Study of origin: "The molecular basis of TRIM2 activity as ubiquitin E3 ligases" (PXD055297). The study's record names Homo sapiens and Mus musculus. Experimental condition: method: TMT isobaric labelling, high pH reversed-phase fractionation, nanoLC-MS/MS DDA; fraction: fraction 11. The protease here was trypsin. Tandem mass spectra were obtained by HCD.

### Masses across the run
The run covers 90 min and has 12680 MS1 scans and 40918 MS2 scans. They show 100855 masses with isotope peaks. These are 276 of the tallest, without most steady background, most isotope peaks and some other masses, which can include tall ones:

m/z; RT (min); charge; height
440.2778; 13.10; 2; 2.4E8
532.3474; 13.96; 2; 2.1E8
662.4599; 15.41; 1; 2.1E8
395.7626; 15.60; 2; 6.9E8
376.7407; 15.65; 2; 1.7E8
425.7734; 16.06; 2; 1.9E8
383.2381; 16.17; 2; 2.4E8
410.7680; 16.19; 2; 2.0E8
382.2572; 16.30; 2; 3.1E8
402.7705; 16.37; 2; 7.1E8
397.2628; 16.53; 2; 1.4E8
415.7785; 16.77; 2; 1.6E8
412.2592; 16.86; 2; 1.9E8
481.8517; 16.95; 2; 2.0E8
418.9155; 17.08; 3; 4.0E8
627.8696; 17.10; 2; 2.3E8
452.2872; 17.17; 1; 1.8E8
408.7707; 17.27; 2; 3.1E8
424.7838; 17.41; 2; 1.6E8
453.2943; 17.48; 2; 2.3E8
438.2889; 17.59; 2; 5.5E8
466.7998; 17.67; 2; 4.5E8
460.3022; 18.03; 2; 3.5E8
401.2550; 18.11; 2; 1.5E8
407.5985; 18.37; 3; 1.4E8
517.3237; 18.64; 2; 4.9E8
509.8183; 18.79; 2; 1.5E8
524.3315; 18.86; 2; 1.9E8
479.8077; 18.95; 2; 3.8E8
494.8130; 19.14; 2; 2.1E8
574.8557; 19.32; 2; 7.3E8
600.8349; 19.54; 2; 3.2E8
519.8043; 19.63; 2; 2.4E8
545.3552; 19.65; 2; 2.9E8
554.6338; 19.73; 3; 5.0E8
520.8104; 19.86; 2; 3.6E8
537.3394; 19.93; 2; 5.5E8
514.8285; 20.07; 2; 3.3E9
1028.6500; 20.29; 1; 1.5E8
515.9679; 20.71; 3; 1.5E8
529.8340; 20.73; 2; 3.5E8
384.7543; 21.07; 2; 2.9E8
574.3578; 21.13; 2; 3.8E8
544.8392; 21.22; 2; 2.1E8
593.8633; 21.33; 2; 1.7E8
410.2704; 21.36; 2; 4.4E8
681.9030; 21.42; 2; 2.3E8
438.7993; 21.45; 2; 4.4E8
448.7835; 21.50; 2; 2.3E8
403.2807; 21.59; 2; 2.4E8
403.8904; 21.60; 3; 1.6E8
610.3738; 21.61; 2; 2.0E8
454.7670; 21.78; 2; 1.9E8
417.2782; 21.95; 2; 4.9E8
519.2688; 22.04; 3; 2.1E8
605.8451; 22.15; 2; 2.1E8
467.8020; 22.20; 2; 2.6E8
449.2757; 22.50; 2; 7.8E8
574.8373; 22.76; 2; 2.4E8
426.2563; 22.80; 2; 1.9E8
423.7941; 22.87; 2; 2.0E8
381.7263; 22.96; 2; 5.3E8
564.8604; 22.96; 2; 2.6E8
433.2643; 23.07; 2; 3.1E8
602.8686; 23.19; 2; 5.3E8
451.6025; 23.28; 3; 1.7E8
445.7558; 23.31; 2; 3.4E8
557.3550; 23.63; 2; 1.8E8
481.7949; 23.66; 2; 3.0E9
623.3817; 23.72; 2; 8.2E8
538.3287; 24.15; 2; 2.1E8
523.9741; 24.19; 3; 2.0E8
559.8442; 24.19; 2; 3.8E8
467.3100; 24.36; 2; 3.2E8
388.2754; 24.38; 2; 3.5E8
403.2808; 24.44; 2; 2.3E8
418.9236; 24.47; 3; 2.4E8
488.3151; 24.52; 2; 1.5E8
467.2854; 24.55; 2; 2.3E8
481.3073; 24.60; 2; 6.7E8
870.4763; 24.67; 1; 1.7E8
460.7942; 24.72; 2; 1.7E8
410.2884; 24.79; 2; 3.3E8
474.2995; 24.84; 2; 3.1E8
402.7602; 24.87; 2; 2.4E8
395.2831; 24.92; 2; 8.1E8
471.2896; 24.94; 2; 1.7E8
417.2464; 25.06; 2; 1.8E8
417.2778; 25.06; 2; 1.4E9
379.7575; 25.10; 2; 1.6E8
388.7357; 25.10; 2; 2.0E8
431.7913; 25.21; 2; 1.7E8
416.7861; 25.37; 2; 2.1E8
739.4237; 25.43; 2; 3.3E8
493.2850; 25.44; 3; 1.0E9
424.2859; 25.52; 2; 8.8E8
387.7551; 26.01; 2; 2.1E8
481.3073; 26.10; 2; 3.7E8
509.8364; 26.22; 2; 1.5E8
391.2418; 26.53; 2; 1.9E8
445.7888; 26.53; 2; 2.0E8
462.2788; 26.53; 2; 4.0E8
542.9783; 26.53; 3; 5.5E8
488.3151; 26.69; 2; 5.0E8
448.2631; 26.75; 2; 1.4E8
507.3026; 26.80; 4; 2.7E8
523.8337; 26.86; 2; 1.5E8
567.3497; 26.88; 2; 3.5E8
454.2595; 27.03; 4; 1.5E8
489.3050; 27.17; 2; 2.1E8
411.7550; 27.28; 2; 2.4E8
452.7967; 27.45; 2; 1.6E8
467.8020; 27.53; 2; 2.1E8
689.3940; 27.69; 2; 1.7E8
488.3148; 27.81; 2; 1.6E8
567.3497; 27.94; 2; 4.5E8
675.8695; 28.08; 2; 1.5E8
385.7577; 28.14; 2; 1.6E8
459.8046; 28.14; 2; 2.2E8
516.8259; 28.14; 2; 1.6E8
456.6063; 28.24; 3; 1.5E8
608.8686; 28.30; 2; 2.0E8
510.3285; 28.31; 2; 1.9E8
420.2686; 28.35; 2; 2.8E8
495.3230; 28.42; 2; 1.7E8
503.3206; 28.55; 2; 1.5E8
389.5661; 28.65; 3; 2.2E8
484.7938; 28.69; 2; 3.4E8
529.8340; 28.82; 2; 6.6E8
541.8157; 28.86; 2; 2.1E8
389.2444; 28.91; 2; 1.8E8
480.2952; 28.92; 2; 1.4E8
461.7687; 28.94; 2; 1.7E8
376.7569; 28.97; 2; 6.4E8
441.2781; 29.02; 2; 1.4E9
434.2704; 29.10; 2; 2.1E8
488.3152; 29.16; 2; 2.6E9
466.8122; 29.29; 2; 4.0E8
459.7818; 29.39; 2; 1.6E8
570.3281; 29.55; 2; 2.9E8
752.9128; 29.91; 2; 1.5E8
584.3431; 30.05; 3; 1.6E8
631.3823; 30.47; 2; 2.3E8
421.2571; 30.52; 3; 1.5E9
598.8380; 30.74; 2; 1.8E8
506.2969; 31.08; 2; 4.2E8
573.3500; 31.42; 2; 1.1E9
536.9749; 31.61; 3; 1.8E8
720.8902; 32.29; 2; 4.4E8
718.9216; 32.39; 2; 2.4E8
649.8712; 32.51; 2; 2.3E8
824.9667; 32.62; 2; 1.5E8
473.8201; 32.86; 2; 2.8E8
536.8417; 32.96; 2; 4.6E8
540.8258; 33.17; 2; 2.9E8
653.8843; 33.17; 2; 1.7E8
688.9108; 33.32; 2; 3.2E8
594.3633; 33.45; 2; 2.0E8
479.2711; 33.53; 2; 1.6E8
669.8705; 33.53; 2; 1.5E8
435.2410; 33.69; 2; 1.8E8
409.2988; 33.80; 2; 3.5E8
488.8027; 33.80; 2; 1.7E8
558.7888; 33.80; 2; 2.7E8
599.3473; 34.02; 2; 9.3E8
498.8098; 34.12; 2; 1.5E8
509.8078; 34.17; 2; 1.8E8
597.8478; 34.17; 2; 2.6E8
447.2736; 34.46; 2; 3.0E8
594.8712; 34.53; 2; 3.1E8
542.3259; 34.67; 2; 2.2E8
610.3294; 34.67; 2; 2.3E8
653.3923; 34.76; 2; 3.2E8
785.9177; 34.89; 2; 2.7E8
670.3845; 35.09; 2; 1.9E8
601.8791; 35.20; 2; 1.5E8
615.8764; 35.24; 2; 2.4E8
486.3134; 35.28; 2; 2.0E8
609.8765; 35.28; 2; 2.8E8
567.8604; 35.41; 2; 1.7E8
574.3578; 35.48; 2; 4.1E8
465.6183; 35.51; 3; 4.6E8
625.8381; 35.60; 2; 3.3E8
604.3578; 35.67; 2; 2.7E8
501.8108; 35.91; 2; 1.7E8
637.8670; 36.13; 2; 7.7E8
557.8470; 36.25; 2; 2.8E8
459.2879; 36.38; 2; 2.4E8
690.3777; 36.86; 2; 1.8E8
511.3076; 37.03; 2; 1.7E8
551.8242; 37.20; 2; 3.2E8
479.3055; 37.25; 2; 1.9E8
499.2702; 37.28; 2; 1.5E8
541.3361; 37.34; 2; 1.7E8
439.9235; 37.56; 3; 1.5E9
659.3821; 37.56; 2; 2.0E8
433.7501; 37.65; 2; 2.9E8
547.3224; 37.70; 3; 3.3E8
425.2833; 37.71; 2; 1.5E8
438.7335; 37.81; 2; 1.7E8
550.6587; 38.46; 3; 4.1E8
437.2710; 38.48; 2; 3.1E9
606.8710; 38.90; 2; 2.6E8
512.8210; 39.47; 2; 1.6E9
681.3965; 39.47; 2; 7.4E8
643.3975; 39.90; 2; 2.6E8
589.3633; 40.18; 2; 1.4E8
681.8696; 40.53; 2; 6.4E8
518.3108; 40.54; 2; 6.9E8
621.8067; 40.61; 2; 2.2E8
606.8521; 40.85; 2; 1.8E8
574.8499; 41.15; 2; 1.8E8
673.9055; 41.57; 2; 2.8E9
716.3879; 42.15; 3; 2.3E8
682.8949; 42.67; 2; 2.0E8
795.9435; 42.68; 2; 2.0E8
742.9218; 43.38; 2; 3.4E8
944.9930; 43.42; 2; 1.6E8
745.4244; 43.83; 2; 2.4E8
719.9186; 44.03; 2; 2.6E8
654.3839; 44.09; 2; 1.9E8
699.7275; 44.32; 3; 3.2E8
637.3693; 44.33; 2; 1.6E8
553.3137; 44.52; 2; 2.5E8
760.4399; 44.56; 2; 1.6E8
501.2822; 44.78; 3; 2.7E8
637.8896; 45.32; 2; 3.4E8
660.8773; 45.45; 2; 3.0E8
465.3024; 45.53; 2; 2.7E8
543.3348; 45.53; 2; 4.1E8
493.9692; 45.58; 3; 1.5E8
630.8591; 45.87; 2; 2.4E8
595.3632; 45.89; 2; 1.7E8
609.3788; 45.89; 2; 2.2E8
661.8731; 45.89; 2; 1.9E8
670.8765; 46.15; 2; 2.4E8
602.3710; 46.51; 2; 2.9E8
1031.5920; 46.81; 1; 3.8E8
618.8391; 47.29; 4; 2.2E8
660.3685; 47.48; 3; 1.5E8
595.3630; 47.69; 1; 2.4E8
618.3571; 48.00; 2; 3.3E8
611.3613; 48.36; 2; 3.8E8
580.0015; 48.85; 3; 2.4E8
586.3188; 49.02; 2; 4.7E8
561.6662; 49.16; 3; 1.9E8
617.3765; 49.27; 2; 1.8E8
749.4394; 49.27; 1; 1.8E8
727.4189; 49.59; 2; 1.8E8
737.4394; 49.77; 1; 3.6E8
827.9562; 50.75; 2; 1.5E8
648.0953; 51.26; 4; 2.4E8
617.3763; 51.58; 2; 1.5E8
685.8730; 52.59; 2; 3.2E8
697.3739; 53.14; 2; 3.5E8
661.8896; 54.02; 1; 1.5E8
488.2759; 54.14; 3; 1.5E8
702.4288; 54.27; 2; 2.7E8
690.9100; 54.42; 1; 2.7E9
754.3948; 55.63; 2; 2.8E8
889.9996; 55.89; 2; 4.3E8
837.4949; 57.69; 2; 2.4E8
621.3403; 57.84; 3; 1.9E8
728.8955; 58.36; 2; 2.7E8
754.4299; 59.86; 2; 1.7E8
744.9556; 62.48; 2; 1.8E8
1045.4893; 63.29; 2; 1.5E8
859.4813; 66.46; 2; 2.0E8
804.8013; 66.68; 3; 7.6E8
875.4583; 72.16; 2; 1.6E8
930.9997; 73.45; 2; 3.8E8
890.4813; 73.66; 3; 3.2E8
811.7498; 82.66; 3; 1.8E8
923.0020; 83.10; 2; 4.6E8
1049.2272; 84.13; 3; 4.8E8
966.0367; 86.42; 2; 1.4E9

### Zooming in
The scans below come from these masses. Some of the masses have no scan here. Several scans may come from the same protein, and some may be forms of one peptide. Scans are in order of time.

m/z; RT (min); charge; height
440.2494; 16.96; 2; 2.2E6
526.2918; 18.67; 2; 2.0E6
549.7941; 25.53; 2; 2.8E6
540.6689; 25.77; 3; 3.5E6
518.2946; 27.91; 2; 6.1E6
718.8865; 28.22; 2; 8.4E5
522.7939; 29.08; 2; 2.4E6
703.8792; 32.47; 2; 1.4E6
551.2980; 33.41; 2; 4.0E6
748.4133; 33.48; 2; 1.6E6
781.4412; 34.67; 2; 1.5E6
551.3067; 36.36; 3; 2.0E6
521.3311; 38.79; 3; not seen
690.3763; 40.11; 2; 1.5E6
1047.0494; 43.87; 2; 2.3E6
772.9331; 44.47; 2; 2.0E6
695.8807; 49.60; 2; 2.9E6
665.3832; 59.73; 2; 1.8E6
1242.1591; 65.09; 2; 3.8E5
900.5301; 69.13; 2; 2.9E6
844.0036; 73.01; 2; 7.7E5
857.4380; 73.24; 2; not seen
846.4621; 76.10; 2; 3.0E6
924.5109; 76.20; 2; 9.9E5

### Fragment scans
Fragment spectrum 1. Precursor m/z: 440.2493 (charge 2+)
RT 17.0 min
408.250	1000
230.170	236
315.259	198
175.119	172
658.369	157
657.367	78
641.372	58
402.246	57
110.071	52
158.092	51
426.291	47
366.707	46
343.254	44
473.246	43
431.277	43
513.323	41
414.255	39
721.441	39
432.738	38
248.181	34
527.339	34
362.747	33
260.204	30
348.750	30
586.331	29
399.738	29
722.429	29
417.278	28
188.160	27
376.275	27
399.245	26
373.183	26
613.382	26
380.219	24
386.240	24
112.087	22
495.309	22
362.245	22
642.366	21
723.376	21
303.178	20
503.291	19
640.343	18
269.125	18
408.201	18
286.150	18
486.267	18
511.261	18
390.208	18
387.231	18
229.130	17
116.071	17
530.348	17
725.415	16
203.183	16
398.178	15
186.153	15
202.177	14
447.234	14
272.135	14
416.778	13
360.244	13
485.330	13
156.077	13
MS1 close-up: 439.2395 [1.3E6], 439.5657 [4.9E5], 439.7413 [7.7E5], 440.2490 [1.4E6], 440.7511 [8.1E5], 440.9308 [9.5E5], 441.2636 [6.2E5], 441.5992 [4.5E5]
Marked peaks: nothing assigned
Proposed peptide: none found

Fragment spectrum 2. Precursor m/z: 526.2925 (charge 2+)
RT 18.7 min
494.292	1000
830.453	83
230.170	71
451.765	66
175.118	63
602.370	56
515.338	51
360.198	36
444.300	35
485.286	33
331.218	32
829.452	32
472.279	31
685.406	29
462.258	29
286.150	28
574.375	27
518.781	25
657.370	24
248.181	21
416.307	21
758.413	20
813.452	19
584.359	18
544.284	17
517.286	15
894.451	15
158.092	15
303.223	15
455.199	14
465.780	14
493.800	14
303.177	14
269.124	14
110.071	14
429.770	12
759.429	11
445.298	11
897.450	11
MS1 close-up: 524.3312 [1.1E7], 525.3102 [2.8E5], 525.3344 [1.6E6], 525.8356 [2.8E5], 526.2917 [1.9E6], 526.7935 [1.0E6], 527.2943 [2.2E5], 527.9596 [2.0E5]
Marked peaks:
mz,ion
158.09,y1-NH3
175.12,y1
230.17,cleaved tag
269.12,y4^2
286.15,y2-NH3
303.18,y2
303.22,a1
331.22,b1
416.31,a2
444.30,b2
494.29,parent-CH4SO^2
515.34,b3
517.29,parent-H2O^2
544.28,y5-CH4SO
574.38,a4
584.36,b4-H2O
602.37,b4
657.37,y6-CH4SO
685.41,b5-CH4SO
Proposed peptide: [TMT6plex]-TLASM[Oxidation]QR
Estimated confidence: 99%
Other candidates: none
Protein: Integrator complex subunit 2 (Ints2, Q80UK8)

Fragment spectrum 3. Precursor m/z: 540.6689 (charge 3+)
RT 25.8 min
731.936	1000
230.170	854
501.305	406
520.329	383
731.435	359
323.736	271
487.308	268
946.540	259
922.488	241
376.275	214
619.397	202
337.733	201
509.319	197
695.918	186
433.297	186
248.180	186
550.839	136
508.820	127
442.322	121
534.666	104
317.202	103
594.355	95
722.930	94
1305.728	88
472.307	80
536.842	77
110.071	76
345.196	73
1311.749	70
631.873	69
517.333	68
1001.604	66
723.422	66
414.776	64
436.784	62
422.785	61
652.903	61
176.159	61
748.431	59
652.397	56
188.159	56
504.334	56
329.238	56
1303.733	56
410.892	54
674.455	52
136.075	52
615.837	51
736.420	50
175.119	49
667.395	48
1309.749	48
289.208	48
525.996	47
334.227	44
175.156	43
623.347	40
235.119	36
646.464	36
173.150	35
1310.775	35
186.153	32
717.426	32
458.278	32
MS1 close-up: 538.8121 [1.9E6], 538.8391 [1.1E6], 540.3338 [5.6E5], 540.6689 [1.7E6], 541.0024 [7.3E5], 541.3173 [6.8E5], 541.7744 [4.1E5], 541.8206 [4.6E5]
Marked peaks:
mz,ion
230.17,cleaved tag
289.21,a1
317.20,b1
337.73,b2^2
376.28,y1
433.30,y2
436.78,b4^2
501.31,b5^2
520.33,y3
534.67,parent-H2O^3
550.84,b6^2
594.36,b7^2
619.40,y4
646.46,a2
652.40,y8^2
652.90,y8^2 M+1
674.46,b2
946.54,y7
1001.60,b5
Proposed peptide: [TMT6plex]-SK[TMT6plex]PTEVSGK[TMT6plex]
Estimated confidence: 99%
Other candidates: none
Protein: Transferrin receptor protein 1 (Tfrc, Q62351)

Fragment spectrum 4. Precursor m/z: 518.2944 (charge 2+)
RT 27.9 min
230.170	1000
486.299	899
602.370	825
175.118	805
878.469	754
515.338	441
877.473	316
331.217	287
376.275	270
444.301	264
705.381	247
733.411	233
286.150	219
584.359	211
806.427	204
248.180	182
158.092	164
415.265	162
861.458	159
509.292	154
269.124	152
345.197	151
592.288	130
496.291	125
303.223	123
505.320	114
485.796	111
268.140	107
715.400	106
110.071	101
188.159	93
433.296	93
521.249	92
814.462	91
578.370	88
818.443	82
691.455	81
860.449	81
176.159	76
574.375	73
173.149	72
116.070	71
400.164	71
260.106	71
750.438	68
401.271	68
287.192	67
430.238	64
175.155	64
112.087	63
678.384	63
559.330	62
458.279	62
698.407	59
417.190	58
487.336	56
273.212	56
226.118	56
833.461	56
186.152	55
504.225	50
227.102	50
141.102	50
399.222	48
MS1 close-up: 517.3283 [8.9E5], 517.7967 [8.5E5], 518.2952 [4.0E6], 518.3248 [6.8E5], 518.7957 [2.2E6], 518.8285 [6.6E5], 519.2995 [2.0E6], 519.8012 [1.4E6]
Relative to scan 2, the neutral mass is about 16.00 Da lighter. Recurring here: scan 2's b1, b2, b3, b4 and y1.
Marked peaks:
mz,ion
112.09,Imm-R-NH3
158.09,y1-NH3
175.12,y1
230.17,cleaved tag
260.11,int. MQ
286.15,y2-NH3
303.22,a1
331.22,b1
417.19,y3-NH3
444.30,b2
504.23,y4-NH3
509.29,parent-H2O^2
515.34,b3
521.25,y4
574.38,a4
584.36,b4-H2O
592.29,y5
602.37,b4
715.40,b5-H2O
733.41,b5
Proposed peptide: [TMT6plex]-TLASMQR
Estimated confidence: 99%
Other candidates: none
Protein: Integrator complex subunit 2 (Ints2, Q80UK8)

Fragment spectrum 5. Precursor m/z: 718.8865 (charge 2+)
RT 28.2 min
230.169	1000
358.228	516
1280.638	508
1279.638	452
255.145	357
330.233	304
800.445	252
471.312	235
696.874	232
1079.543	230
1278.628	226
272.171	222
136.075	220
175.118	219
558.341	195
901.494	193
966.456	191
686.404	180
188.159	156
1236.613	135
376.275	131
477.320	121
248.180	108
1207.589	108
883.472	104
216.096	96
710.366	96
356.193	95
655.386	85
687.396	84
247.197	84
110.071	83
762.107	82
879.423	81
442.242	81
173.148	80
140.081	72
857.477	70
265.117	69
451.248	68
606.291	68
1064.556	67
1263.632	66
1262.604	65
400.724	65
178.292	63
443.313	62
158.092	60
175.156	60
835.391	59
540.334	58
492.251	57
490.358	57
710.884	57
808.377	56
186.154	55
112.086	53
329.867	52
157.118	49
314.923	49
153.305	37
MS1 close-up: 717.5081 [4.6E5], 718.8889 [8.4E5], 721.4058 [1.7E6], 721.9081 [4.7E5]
Marked peaks:
mz,ion
112.09,Imm-R-NH3
136.08,Imm-Y
158.09,y1-NH3
175.12,y1
216.10,int. SQ
230.17,cleaved tag
255.15,y2-NH3
265.12,int. TY
272.17,y2
330.23,a1
356.19,y3-NH3
358.23,b1
443.31,a2
471.31,b2
540.33,b3-H2O
558.34,b3
686.40,b4
710.37,parent-NH3^2
800.45,b5
879.42,y7
901.49,b6
966.46,y8
1064.56,b7
1079.54,y9
Proposed peptide: [TMT6plex]-QLSQNTYTPR
Estimated confidence: 99%
Other candidates: none
Protein: Transferrin receptor protein 1 (Tfrc, Q62351)

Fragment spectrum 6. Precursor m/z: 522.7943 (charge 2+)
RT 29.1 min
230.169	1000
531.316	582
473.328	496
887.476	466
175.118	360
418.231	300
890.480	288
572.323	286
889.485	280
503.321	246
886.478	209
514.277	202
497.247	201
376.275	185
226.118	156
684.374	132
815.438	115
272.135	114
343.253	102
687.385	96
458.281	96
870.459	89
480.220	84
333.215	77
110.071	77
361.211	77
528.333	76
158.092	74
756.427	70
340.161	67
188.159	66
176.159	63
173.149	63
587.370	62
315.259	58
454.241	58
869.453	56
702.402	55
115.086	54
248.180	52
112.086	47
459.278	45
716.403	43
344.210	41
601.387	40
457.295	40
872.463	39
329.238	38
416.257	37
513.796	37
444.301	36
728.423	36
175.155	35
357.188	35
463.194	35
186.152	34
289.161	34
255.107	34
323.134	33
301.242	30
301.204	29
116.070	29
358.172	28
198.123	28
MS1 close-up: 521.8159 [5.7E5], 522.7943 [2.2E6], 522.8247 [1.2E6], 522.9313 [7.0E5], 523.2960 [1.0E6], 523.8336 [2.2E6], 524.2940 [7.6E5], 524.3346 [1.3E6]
Marked peaks:
mz,ion
112.09,Imm-R-NH3
158.09,y1-NH3
175.12,y1
230.17,cleaved tag
272.14,y2-NH3
289.16,y2
333.22,a1
340.16,int. PQN
361.21,b1
418.23,b2
497.25,y4-NH3
503.32,a3
513.80,parent-H2O^2
514.28,y4
531.32,b3
684.37,y6
756.43,b5
870.46,b6
Proposed peptide: [TMT6plex]-MGLPQNR
Estimated confidence: 90%
Other candidates: none
Protein: UDP-N-acetylglucosamine--peptide N-acetylglucosaminyltransferase 110 kDa subunit (Ogt, Q8CGY8)

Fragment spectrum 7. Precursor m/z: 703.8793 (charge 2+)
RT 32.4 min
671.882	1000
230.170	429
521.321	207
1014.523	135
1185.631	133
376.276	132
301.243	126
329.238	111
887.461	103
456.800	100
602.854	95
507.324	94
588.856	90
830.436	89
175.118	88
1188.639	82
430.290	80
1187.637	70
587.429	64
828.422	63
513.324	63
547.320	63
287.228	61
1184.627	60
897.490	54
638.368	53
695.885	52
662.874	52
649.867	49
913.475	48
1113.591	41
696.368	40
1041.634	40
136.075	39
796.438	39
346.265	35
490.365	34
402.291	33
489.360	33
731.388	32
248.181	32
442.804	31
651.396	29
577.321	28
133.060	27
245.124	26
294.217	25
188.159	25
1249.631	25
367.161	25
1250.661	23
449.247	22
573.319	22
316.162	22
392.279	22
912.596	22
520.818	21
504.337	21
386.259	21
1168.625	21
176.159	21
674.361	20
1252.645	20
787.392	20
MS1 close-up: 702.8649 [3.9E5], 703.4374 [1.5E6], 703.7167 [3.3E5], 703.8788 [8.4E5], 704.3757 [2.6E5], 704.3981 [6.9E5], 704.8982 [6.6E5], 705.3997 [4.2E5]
Marked peaks:
mz,ion
175.12,y1
230.17,cleaved tag
245.12,y2-NH3
301.24,a1
316.16,y3-NH3
329.24,b1
402.29,a2
430.29,b2
513.32,b3-CH4SO
547.32,y5
577.32,b3
671.88,parent-CH4SO^2
731.39,b5
796.44,b6-CH4SO
830.44,y8
897.49,b7-CH4SO
913.48,y9-CH4SO
1014.52,y10-CH4SO
Proposed peptide: [TMT6plex]-VTM[Oxidation]PGETLASR
Estimated confidence: 75%
Other candidates: another sequence or form (25%)
Protein: UDP-N-acetylglucosamine--peptide N-acetylglucosaminyltransferase 110 kDa subunit (Ogt, Q8CGY8), if the peptide is right

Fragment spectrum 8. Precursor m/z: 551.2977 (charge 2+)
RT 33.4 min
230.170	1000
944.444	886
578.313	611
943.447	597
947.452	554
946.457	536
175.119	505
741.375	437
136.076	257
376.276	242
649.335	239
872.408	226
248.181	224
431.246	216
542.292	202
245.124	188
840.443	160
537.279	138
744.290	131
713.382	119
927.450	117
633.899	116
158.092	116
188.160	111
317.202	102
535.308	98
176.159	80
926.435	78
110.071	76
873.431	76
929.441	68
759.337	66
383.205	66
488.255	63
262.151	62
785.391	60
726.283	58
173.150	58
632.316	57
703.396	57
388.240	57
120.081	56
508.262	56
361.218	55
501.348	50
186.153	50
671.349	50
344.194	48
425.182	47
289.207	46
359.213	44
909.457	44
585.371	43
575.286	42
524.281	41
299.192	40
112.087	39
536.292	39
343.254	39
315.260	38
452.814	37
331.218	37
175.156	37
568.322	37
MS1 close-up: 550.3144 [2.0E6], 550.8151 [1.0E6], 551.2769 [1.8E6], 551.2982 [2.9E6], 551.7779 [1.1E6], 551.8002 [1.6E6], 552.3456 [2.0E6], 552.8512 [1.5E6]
Marked peaks:
mz,ion
112.09,Imm-R-NH3
120.08,Imm-F
136.08,Imm-Y
158.09,y1-NH3
175.12,y1
230.17,cleaved tag
245.12,y2-NH3
262.15,y2
289.21,a1
317.20,b1
344.19,y3-NH3
361.22,y3
425.18,int. NFY
431.25,b2
524.28,y4
542.29,parent-H2O^2
578.31,b3
671.35,y5
713.38,a4
741.38,b4
785.39,y6
840.44,b5
909.46,b6-H2O
Proposed peptide: [TMT6plex]-SNFYVSR
Estimated confidence: 99%
Other candidates: none
Protein: Structural maintenance of chromosomes protein 4 (Smc4, Q8CG47)

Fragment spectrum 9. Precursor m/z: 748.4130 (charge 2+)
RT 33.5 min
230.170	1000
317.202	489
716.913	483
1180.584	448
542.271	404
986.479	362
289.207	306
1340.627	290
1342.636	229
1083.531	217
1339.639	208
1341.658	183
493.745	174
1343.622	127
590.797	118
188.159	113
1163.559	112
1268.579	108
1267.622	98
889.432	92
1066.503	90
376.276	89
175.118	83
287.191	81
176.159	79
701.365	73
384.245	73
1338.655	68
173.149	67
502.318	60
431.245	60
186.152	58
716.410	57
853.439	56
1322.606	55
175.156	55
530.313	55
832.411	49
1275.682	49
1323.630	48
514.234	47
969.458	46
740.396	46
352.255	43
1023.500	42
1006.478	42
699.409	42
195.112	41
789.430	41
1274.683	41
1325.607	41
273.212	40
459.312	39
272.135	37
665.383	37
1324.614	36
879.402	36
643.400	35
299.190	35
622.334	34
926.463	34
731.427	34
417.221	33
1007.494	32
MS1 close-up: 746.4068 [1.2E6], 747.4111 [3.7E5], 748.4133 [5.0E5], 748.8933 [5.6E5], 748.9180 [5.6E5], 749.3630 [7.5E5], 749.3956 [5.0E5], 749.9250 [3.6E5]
Marked peaks:
mz,ion
230.17,cleaved tag
289.21,a1
317.20,b1
376.28,y1
431.25,b2
459.31,y2-CH4SO
502.32,a3
530.31,b3
643.40,b4
716.41,parent-CH4SO^2
789.43,y5-CH4SO
853.44,y5
Proposed peptide: [TMT6plex]-SNVLSNEM[Oxidation]K[TMT6plex]
Estimated confidence: 90%
Other candidates: none
Protein: Structural maintenance of chromosomes protein 4 (Smc4, Q8CG47)

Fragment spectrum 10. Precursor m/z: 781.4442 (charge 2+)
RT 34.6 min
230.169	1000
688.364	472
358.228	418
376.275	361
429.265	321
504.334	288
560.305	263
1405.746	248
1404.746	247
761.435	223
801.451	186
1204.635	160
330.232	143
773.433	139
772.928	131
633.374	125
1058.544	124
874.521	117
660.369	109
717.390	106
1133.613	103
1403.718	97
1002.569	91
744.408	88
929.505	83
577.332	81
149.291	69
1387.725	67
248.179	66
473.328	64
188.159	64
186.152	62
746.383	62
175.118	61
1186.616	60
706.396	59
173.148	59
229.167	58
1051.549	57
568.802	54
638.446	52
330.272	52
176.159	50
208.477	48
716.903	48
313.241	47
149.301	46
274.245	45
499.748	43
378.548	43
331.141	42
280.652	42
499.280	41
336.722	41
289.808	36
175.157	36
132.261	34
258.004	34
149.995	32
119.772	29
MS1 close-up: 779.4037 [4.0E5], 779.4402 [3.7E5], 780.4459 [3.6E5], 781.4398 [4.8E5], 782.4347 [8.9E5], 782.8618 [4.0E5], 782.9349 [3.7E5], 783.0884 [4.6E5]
Marked peaks:
mz,ion
230.17,cleaved tag
330.23,a1
331.14,int. AMQ
358.23,b1
376.28,y1
429.27,b2
504.33,y2
560.31,b3
633.37,y3
660.37,a4
688.36,b4
744.41,y4-NH3
761.44,y4
772.93,parent-NH3^2
773.43,parent-NH3^2 M+1
801.45,b5
874.52,y5
929.51,b6
1002.57,y6
1058.54,b7
1133.61,y7
1186.62,b8
Proposed peptide: [TMT6plex]-QAMQIQEQK[TMT6plex]
Estimated confidence: 99%
Other candidates: none
Protein: Structural maintenance of chromosomes protein 4 (Smc4, Q8CG47)

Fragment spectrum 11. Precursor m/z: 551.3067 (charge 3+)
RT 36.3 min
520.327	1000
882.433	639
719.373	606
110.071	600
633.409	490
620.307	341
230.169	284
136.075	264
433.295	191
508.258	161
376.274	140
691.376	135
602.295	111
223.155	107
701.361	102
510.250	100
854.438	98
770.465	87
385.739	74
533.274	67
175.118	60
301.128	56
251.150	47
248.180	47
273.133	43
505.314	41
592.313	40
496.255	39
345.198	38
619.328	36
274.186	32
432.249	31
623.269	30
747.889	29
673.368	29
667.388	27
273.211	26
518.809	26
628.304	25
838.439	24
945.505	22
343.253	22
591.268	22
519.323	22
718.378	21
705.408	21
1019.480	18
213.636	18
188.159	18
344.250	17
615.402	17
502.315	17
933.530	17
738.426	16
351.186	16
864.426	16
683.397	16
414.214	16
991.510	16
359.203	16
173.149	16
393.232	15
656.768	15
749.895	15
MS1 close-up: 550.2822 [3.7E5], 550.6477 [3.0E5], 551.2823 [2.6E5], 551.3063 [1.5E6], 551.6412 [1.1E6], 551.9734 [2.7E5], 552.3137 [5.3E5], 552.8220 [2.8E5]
Marked peaks:
mz,ion
110.07,Imm-H
136.08,Imm-Y
223.16,int. HI-CO
230.17,cleaved tag
251.15,int. HI
273.13,int. YH-CO
301.13,int. YH
345.20,b1
376.27,y1
385.74,y5^2
414.21,b2-H2O
433.30,y2
502.32,y3-H2O
510.25,b7^2
520.33,y3
533.27,b3
592.31,a4
602.30,b4-H2O
615.40,y4-H2O
620.31,b4
633.41,y4
691.38,a5
701.36,b5-H2O
719.37,b5
770.47,y5
854.44,a6
864.43,b6-H2O
882.43,b6
933.53,y6
Proposed peptide: [TMT6plex]-DSTSVYHISGK[TMT6plex]
Estimated confidence: 99%
Other candidates: none
Protein: Structural maintenance of chromosomes protein 4 (Smc4, Q8CG47)

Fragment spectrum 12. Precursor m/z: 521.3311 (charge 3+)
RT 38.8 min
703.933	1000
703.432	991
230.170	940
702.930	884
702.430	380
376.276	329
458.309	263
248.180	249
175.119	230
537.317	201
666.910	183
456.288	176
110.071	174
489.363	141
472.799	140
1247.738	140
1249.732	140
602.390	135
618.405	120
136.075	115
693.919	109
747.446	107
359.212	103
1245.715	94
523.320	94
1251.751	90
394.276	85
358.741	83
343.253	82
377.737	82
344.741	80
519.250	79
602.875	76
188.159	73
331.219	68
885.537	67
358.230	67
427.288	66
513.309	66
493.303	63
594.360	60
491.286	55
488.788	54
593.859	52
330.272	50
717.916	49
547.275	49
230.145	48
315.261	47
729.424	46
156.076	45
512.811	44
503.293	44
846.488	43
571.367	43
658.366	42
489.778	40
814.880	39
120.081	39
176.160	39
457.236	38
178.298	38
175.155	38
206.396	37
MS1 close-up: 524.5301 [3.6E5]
Marked peaks:
mz,ion
230.17,cleaved tag
331.22,a1
358.74,b2^2
359.21,b1
376.28,y1
472.80,b4^2
489.36,y2
537.32,b5^2
593.86,b6^2
594.36,b6^2 M+1
602.39,y6^2
618.41,y3
747.45,y4
Proposed peptide: [TMT6plex]-EK[TMT6plex]VEELK[TMT6plex]
Estimated confidence: 98%
Other candidates: none
Protein: Structural maintenance of chromosomes protein 4 (Smc4, Q8CG47)

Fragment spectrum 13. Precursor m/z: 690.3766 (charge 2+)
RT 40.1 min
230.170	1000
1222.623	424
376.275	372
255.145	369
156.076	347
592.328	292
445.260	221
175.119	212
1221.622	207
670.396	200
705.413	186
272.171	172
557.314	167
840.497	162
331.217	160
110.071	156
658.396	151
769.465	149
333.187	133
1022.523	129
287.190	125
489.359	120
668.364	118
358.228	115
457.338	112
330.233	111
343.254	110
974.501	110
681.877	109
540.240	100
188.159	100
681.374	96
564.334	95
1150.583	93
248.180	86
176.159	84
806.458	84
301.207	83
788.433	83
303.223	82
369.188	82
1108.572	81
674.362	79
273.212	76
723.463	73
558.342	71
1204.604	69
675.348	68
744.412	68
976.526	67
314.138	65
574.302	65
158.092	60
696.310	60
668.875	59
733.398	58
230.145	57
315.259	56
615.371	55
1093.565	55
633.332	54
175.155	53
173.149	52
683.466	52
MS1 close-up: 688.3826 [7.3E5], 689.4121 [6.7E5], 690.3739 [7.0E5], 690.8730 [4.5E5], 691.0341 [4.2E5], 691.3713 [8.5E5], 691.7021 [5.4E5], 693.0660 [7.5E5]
Marked peaks:
mz,ion
158.09,y1-NH3
175.12,y1
230.17,cleaved tag
255.15,y2-NH3
272.17,y2
287.19,b1
330.23,a2
358.23,b2
369.19,y3-NH3
445.26,b3
564.33,a4
592.33,b4
675.35,y6
681.37,parent-H2O^2
681.88,parent-H2O^2 M+1
705.41,b5
788.43,y7
806.46,b6
976.53,b8-H2O
1022.52,y9
1093.57,y10
1108.57,b9
Proposed peptide: [TMT6plex]-GASFITSTNPR
Estimated confidence: 99%
Other candidates: none
Protein: DNA ligase 3 (Lig3, P97386)

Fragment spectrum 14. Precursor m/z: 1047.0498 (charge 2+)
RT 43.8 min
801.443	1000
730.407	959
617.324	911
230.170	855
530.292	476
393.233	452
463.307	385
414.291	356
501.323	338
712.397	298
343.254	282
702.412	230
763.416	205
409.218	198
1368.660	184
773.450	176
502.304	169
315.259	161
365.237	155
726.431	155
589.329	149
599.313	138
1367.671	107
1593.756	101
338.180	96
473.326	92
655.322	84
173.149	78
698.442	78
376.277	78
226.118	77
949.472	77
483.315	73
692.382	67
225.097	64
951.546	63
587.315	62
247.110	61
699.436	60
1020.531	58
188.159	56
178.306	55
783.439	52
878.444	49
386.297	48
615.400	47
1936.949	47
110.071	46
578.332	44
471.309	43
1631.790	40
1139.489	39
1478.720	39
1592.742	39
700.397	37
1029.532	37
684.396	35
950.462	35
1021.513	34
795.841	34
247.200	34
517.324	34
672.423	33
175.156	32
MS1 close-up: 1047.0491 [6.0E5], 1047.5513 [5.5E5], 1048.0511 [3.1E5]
Marked peaks:
mz,ion
230.17,cleaved tag
315.26,a1
343.25,b1
376.28,y1
386.30,a2
414.29,b2
463.31,y2
473.33,a3
483.32,b3-H2O
501.32,b3
578.33,y3
692.38,y4
698.44,a5
726.43,b5
763.42,y5
878.44,y6
949.47,y7
1020.53,y8
1367.67,y11
1478.72,y12-NH3
Proposed peptide: [TMT6plex]-LASPQPSYAADANDSK[TMT6plex]
Estimated confidence: 99%
Other candidates: none
Protein: Transcription factor Gibbin (Ahdc1, Q6PAL7)

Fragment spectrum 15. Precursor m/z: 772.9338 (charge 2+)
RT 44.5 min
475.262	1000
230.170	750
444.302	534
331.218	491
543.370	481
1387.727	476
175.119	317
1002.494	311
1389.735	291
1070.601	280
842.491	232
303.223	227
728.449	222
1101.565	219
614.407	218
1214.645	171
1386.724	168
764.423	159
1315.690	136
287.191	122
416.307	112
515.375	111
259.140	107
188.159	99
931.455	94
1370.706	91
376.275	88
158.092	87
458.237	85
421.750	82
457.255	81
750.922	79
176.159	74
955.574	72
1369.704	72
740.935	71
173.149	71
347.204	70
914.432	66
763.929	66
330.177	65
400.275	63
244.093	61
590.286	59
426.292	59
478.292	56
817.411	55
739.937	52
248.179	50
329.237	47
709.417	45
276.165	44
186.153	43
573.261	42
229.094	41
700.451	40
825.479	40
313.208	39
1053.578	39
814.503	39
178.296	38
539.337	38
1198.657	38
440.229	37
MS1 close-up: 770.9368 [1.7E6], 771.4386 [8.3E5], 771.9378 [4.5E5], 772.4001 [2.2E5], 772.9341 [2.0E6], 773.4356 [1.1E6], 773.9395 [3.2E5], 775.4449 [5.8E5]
Marked peaks:
mz,ion
158.09,y1-NH3
175.12,y1
229.09,int. NN
230.17,cleaved tag
244.09,int. DQ
259.14,y2-NH3
276.17,y2
303.22,a1
330.18,y3-NH3
331.22,b1
347.20,y3
416.31,a2
426.29,b2-H2O
444.30,b2
457.26,y4-H2O
458.24,y4-NH3
475.26,y4
515.38,a3
543.37,b3
573.26,y5-NH3
590.29,y5
614.41,b4
700.45,a5
728.45,b5
763.93,parent-H2O^2
764.42,parent-NH3^2
817.41,y7
842.49,b6
914.43,y8-NH3
931.46,y8
955.57,b7
1002.49,y9
1053.58,b8-NH3
1070.60,b8
1101.57,y10
1198.66,b9
1214.65,y11
Proposed peptide: [TMT6plex]-TLVANNLDQATR
Estimated confidence: 99%
Other candidates: none
Protein: Structural maintenance of chromosomes protein 4 (Smc4, Q8CG47)

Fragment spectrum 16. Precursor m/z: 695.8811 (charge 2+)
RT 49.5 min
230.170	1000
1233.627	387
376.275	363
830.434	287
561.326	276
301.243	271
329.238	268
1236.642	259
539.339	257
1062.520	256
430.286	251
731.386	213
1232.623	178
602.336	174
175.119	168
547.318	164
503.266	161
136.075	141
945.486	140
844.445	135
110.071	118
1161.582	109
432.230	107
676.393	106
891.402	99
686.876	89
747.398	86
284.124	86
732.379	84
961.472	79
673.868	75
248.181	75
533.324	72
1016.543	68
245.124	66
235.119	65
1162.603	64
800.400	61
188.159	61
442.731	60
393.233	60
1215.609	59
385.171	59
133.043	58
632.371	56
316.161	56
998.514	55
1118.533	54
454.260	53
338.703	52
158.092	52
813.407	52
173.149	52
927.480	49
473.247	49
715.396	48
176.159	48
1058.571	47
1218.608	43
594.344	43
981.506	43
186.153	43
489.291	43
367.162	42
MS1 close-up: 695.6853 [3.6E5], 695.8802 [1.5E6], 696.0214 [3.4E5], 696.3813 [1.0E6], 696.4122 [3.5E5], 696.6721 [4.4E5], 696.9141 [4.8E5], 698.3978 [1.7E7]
Marked peaks:
mz,ion
158.09,y1-NH3
175.12,y1
230.17,cleaved tag
245.12,y2-NH3
284.12,int. PGE
301.24,a1
316.16,y3-NH3
329.24,b1
385.17,int. PGET
430.29,b2
533.32,a3
547.32,y5
561.33,b3
686.88,parent-H2O^2
715.40,b5
813.41,y8-NH3
830.43,y8
844.45,b6
927.48,b7-H2O
945.49,b7
961.47,y9
1058.57,b8
1062.52,y10
Proposed peptide: [TMT6plex]-VTMPGETLASR
Estimated confidence: 99%
Other candidates: none
Protein: UDP-N-acetylglucosamine--peptide N-acetylglucosaminyltransferase 110 kDa subunit (Ogt, Q8CGY8)

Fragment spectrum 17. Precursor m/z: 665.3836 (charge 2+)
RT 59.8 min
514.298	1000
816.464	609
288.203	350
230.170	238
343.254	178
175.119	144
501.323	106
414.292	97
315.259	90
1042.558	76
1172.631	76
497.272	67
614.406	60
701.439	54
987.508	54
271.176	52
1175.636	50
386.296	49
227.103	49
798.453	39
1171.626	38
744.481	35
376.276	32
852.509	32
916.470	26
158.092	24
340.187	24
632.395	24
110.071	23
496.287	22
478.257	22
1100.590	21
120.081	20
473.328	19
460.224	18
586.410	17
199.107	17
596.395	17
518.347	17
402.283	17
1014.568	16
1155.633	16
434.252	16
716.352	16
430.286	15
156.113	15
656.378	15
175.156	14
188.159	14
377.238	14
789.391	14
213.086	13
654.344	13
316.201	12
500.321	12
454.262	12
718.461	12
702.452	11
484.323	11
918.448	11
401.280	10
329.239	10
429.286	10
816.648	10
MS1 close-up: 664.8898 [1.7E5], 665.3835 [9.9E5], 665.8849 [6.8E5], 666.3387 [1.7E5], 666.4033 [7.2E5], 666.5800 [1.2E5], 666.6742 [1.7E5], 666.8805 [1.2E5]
Marked peaks:
mz,ion
158.09,y1-NH3
175.12,y1
199.11,int. PE-CO
213.09,int. DP
227.10,int. PE
230.17,cleaved tag
271.18,y2-NH3
288.20,y2
315.26,a1
340.19,int. PEL
343.25,b1
386.30,a2
414.29,b2
473.33,a3
496.29,y4-H2O
497.27,y4-NH3
501.32,b3
514.30,y4
586.41,a4
596.40,b4-H2O
614.41,b4
656.38,parent-H2O^2
701.44,b5
716.35,y6
798.45,b6-H2O
816.46,b6
916.47,y8
987.51,y9
1014.57,a8
1042.56,b8
1155.63,b9
Proposed peptide: [TMT6plex]-LASLSDPELR
Estimated confidence: 99%
Other candidates: none
Protein: Integrator complex subunit 2 (Ints2, Q80UK8)

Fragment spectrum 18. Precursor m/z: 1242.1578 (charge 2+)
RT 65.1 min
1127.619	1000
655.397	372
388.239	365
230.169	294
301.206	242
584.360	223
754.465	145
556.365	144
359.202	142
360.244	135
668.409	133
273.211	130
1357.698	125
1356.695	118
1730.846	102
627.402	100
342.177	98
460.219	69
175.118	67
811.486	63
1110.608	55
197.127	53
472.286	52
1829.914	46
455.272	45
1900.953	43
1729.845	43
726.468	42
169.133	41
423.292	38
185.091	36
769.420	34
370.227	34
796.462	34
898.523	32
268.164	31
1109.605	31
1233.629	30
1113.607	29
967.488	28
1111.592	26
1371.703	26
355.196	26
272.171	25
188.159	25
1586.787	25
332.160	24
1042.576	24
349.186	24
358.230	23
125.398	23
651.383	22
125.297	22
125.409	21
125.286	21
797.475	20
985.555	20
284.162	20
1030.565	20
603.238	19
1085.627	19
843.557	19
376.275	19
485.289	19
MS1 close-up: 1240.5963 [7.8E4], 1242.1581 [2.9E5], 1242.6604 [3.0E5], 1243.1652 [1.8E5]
Marked peaks:
mz,ion
169.13,int. PV-CO
175.12,y1
185.09,int. SP
197.13,int. PV
230.17,cleaved tag
268.16,int. PVA
273.21,a1
284.16,int. SPV
301.21,b1
332.16,int. PSF
342.18,y3-NH3
355.20,int. SPVA
359.20,y3
360.24,a2
370.23,b2-H2O
388.24,b2
460.22,int. PSFQ
472.29,y4
485.29,b3
556.37,a4
584.36,b4
627.40,a5
651.38,y6-NH3
655.40,b5
668.41,y6
726.47,a6
754.47,b6
796.46,y7
811.49,b7
898.52,b8
985.56,b9
1030.57,y9
1042.58,b10
1109.61,y10-H2O
1113.61,b11
1127.62,y10
1356.70,b14
1357.70,b14 M+1
1729.85,y18
Proposed peptide: [TMT6plex]-ASPVAVGSSGAGADPSFQPVLPSR
Estimated confidence: 99%
Other candidates: none
Protein: Transcription factor Gibbin (Ahdc1, Q6PAL7)

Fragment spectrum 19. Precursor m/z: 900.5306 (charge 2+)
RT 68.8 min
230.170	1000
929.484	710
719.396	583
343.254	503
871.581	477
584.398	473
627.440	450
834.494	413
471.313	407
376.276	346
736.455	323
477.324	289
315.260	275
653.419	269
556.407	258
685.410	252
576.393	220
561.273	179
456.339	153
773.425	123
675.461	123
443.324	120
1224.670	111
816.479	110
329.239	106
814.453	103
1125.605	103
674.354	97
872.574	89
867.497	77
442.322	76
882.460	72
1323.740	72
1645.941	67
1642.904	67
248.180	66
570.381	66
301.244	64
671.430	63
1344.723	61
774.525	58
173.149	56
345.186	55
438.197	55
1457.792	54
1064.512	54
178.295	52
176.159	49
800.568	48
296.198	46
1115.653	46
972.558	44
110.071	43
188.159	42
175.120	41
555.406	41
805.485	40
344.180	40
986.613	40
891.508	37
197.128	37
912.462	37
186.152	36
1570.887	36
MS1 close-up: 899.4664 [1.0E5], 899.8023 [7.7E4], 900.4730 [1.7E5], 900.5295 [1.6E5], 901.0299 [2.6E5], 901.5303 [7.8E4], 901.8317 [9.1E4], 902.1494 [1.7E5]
Marked peaks:
mz,ion
230.17,cleaved tag
296.20,int. PVV
315.26,a1
343.25,b1
376.28,y1
456.34,b2
477.32,y2
570.38,b3
576.39,y3
675.46,y4
685.41,b4
774.53,y5
814.45,b5
871.58,y6
929.48,b6
986.61,y7
1115.65,y8
1125.61,b8
1224.67,b9
1323.74,b10
1344.72,y10
Proposed peptide: [TMT6plex]-LLNDEDPVVVTK[TMT6plex]
Estimated confidence: 99%
Other candidates: none
Protein: Junction plakoglobin (Jup, Q02257)

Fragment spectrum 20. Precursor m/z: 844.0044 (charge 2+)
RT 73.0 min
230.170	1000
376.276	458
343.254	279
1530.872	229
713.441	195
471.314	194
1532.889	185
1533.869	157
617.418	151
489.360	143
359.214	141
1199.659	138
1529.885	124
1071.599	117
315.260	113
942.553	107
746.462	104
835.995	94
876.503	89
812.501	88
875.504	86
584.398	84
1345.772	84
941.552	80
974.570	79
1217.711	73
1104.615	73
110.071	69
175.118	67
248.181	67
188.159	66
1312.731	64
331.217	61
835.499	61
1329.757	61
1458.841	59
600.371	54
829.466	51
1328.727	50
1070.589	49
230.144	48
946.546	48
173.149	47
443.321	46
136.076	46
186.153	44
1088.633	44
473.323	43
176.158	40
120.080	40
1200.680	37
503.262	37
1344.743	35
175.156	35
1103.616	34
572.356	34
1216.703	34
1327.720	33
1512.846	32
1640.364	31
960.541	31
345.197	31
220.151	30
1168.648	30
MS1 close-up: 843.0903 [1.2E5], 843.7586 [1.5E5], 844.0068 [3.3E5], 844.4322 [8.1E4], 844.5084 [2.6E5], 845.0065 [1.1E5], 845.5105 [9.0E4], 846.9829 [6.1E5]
Marked peaks:
mz,ion
230.17,cleaved tag
315.26,a1
343.25,b1
376.28,y1
443.32,a2
471.31,b2
489.36,y2
584.40,b3
617.42,y3
713.44,b4
746.46,y4
812.50,b5
835.50,parent-NH3^2
836.00,parent-NH3^2 M+1
875.50,y5
876.50,y5 M+1
941.55,b6
974.57,y6
1070.59,b7
1103.62,y7
1216.70,y8
1327.72,y9-NH3
1328.73,y9-NH3 M+1
Proposed peptide: [TMT6plex]-LQLEVEEQLK[TMT6plex]
Estimated confidence: 99%
Other candidates: none
Protein: HAUS augmin-like complex subunit 4 (Haus4, Q8BFT2)

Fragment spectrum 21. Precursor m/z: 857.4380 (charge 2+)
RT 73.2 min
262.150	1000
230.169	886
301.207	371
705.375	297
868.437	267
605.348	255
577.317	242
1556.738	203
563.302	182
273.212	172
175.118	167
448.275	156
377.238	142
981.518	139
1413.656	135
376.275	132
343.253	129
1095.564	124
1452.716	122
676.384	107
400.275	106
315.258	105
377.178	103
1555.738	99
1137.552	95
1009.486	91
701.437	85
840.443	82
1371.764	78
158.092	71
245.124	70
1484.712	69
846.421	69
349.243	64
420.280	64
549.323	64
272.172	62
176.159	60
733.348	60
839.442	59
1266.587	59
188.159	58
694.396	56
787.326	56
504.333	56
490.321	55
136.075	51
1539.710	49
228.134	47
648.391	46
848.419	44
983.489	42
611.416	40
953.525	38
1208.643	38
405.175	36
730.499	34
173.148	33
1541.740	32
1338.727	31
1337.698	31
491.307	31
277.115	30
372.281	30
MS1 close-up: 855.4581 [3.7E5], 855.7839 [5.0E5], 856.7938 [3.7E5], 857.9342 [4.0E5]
Marked peaks:
mz,ion
136.08,Imm-Y
158.09,y1-NH3
175.12,y1
228.13,int. LN
230.17,cleaved tag
245.12,y2-NH3
262.15,y2
273.21,a1
277.12,int. FE
301.21,b1
377.18,y3
405.18,int. FEQ
420.28,a2
448.28,b2
549.32,a3
577.32,b3
705.38,b4
733.35,y6
840.44,a5
846.42,y7
848.42,parent-H2O^2
868.44,b5
953.53,a6
981.52,b6
1009.49,y8
1095.56,b7
1137.55,y9
1208.64,b8
1266.59,y10
1337.70,b9
1413.66,y11
1452.72,b10
Proposed peptide: [TMT6plex]-AFEQYLNLEDSR
Estimated confidence: 99%
Other candidates: none
Protein: TBC1 domain family member 7 (Tbc1d7, Q9D0K0)

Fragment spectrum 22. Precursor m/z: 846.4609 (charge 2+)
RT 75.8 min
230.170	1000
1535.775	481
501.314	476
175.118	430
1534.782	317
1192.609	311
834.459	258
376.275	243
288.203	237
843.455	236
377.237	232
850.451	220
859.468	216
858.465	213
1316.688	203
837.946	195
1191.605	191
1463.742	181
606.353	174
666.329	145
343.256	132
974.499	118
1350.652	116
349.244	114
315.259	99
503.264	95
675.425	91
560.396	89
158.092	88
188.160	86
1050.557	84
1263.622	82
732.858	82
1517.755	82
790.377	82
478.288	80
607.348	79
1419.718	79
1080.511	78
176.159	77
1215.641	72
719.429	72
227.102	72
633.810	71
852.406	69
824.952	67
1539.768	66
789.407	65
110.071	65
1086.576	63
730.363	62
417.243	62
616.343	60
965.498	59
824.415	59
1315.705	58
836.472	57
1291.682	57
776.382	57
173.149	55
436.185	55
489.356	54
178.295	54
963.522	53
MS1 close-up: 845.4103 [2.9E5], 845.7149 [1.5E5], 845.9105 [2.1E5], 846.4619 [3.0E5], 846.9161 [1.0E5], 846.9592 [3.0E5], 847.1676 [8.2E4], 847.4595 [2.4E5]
Marked peaks:
mz,ion
158.09,y1-NH3
175.12,y1
230.17,cleaved tag
349.24,a1
377.24,b1
478.29,b2
501.31,y4
606.35,b3
616.34,y5
719.43,b4
834.46,b5
837.95,parent-NH3^2
858.47,y7
859.47,y7 M+1
1086.58,y9
1191.61,b8
1315.71,y11
Proposed peptide: [TMT6plex]-FTQLDLEDVQVR
Estimated confidence: 99%
Other candidates: none
Protein: Structural maintenance of chromosomes protein 4 (Smc4, Q8CG47)

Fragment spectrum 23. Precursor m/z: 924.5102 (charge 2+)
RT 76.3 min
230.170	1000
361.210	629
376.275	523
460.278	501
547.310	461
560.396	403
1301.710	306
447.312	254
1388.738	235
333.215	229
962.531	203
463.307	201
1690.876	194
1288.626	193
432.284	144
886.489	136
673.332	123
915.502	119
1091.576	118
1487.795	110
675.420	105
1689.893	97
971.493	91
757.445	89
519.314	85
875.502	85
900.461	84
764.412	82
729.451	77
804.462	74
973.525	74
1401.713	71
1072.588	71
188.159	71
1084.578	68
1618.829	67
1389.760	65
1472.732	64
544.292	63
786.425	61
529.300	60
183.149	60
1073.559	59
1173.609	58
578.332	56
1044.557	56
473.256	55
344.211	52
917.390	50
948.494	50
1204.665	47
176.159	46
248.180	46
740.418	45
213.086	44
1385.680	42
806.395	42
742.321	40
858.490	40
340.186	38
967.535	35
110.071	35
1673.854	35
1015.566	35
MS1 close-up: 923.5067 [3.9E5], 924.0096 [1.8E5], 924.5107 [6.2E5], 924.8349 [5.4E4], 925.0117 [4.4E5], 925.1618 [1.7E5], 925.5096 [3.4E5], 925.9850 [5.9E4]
Marked peaks:
mz,ion
230.17,cleaved tag
333.22,a1
340.19,int. PIE
361.21,b1
376.28,y1
432.28,a2
447.31,y2
460.28,b2
473.26,y7-NH3^2
519.31,a3
529.30,b3-H2O
547.31,b3
560.40,y3
675.42,y4
729.45,a5
757.45,b5
804.46,y5
858.49,a6
875.50,y6
886.49,b6
915.50,parent-H2O^2
962.53,y7
973.53,b7
1044.56,b8
1073.56,y8-H2O
1091.58,y8
1173.61,b9
1204.67,y9
1288.63,b10
1301.71,y10
1388.74,y11
1401.71,b11
Proposed peptide: [TMT6plex]-MVSPIESAEDLAK[TMT6plex]
Estimated confidence: 99%
Other candidates: none
Protein: Glutamate receptor 3 (Gria3, Q9Z2W9) (or a close relative)

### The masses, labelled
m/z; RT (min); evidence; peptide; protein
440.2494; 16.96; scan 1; not assigned; -
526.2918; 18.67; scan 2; [TMT6plex]-TLASM[Oxidation]QR; Ints2
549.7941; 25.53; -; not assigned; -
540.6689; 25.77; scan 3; [TMT6plex]-SK[TMT6plex]PTEVSGK[TMT6plex]; Tfrc
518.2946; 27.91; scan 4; [TMT6plex]-TLASMQR; Ints2
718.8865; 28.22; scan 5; [TMT6plex]-QLSQNTYTPR; Tfrc
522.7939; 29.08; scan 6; [TMT6plex]-MGLPQNR; Ogt
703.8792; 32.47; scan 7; [TMT6plex]-VTM[Oxidation]PGETLASR (uncertain); Ogt, if the peptide is right
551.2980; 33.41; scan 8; [TMT6plex]-SNFYVSR; Smc4
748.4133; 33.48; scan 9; [TMT6plex]-SNVLSNEM[Oxidation]K[TMT6plex]; Smc4
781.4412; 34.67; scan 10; [TMT6plex]-QAMQIQEQK[TMT6plex]; Smc4
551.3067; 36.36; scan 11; [TMT6plex]-DSTSVYHISGK[TMT6plex]; Smc4
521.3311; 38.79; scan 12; [TMT6plex]-EK[TMT6plex]VEELK[TMT6plex]; Smc4
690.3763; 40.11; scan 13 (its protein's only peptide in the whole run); [TMT6plex]-GASFITSTNPR; Lig3 (rests on one peptide)
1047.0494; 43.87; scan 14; [TMT6plex]-LASPQPSYAADANDSK[TMT6plex]; Ahdc1
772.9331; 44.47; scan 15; [TMT6plex]-TLVANNLDQATR; Smc4
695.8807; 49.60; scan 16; [TMT6plex]-VTMPGETLASR; Ogt
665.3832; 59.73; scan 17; [TMT6plex]-LASLSDPELR; Ints2
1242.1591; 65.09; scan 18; [TMT6plex]-ASPVAVGSSGAGADPSFQPVLPSR; Ahdc1
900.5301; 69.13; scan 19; [TMT6plex]-LLNDEDPVVVTK[TMT6plex]; Jup
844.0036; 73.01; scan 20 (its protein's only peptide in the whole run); [TMT6plex]-LQLEVEEQLK[TMT6plex]; Haus4 (rests on one peptide)
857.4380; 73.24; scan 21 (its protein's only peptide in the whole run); [TMT6plex]-AFEQYLNLEDSR; Tbc1d7 (rests on one peptide)
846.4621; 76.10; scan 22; [TMT6plex]-FTQLDLEDVQVR; Smc4
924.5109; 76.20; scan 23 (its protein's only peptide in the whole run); [TMT6plex]-MVSPIESAEDLAK[TMT6plex]; Gria3 (or a close relative) (rests on one peptide)

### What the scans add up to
- Scans 2, 4 and 17: 2 peptides of Integrator complex subunit 2 (Ints2, Q80UK8). These scans cover residues 27-36 and 661-667 of its 1198 residues.
- Scans 3 and 5: 2 peptides of Transferrin receptor protein 1 (Tfrc, Q62351). These scans cover residues 148-157 and 225-233 of its 763 residues.
- Scans 6 and 16: 2 peptides of UDP-N-acetylglucosamine--peptide N-acetylglucosaminyltransferase 110 kDa subunit (Ogt, Q8CGY8). These scans cover residues 893-899 and 944-954 of its 1046 residues. Scan 7 may belong here too.
- Scans 8, 9, 10, 11, 12, 15 and 22: 7 peptides of Structural maintenance of chromosomes protein 4 (Smc4, Q8CG47). These scans cover residues 179-185, 190-200, 353-361, 388-399, 421-427, 713-724 and 787-795 of its 1286 residues.
- Scans 14 and 18: 2 peptides of Transcription factor Gibbin (Ahdc1, Q6PAL7). These scans cover residues 591-606 and 891-914 of its 1594 residues.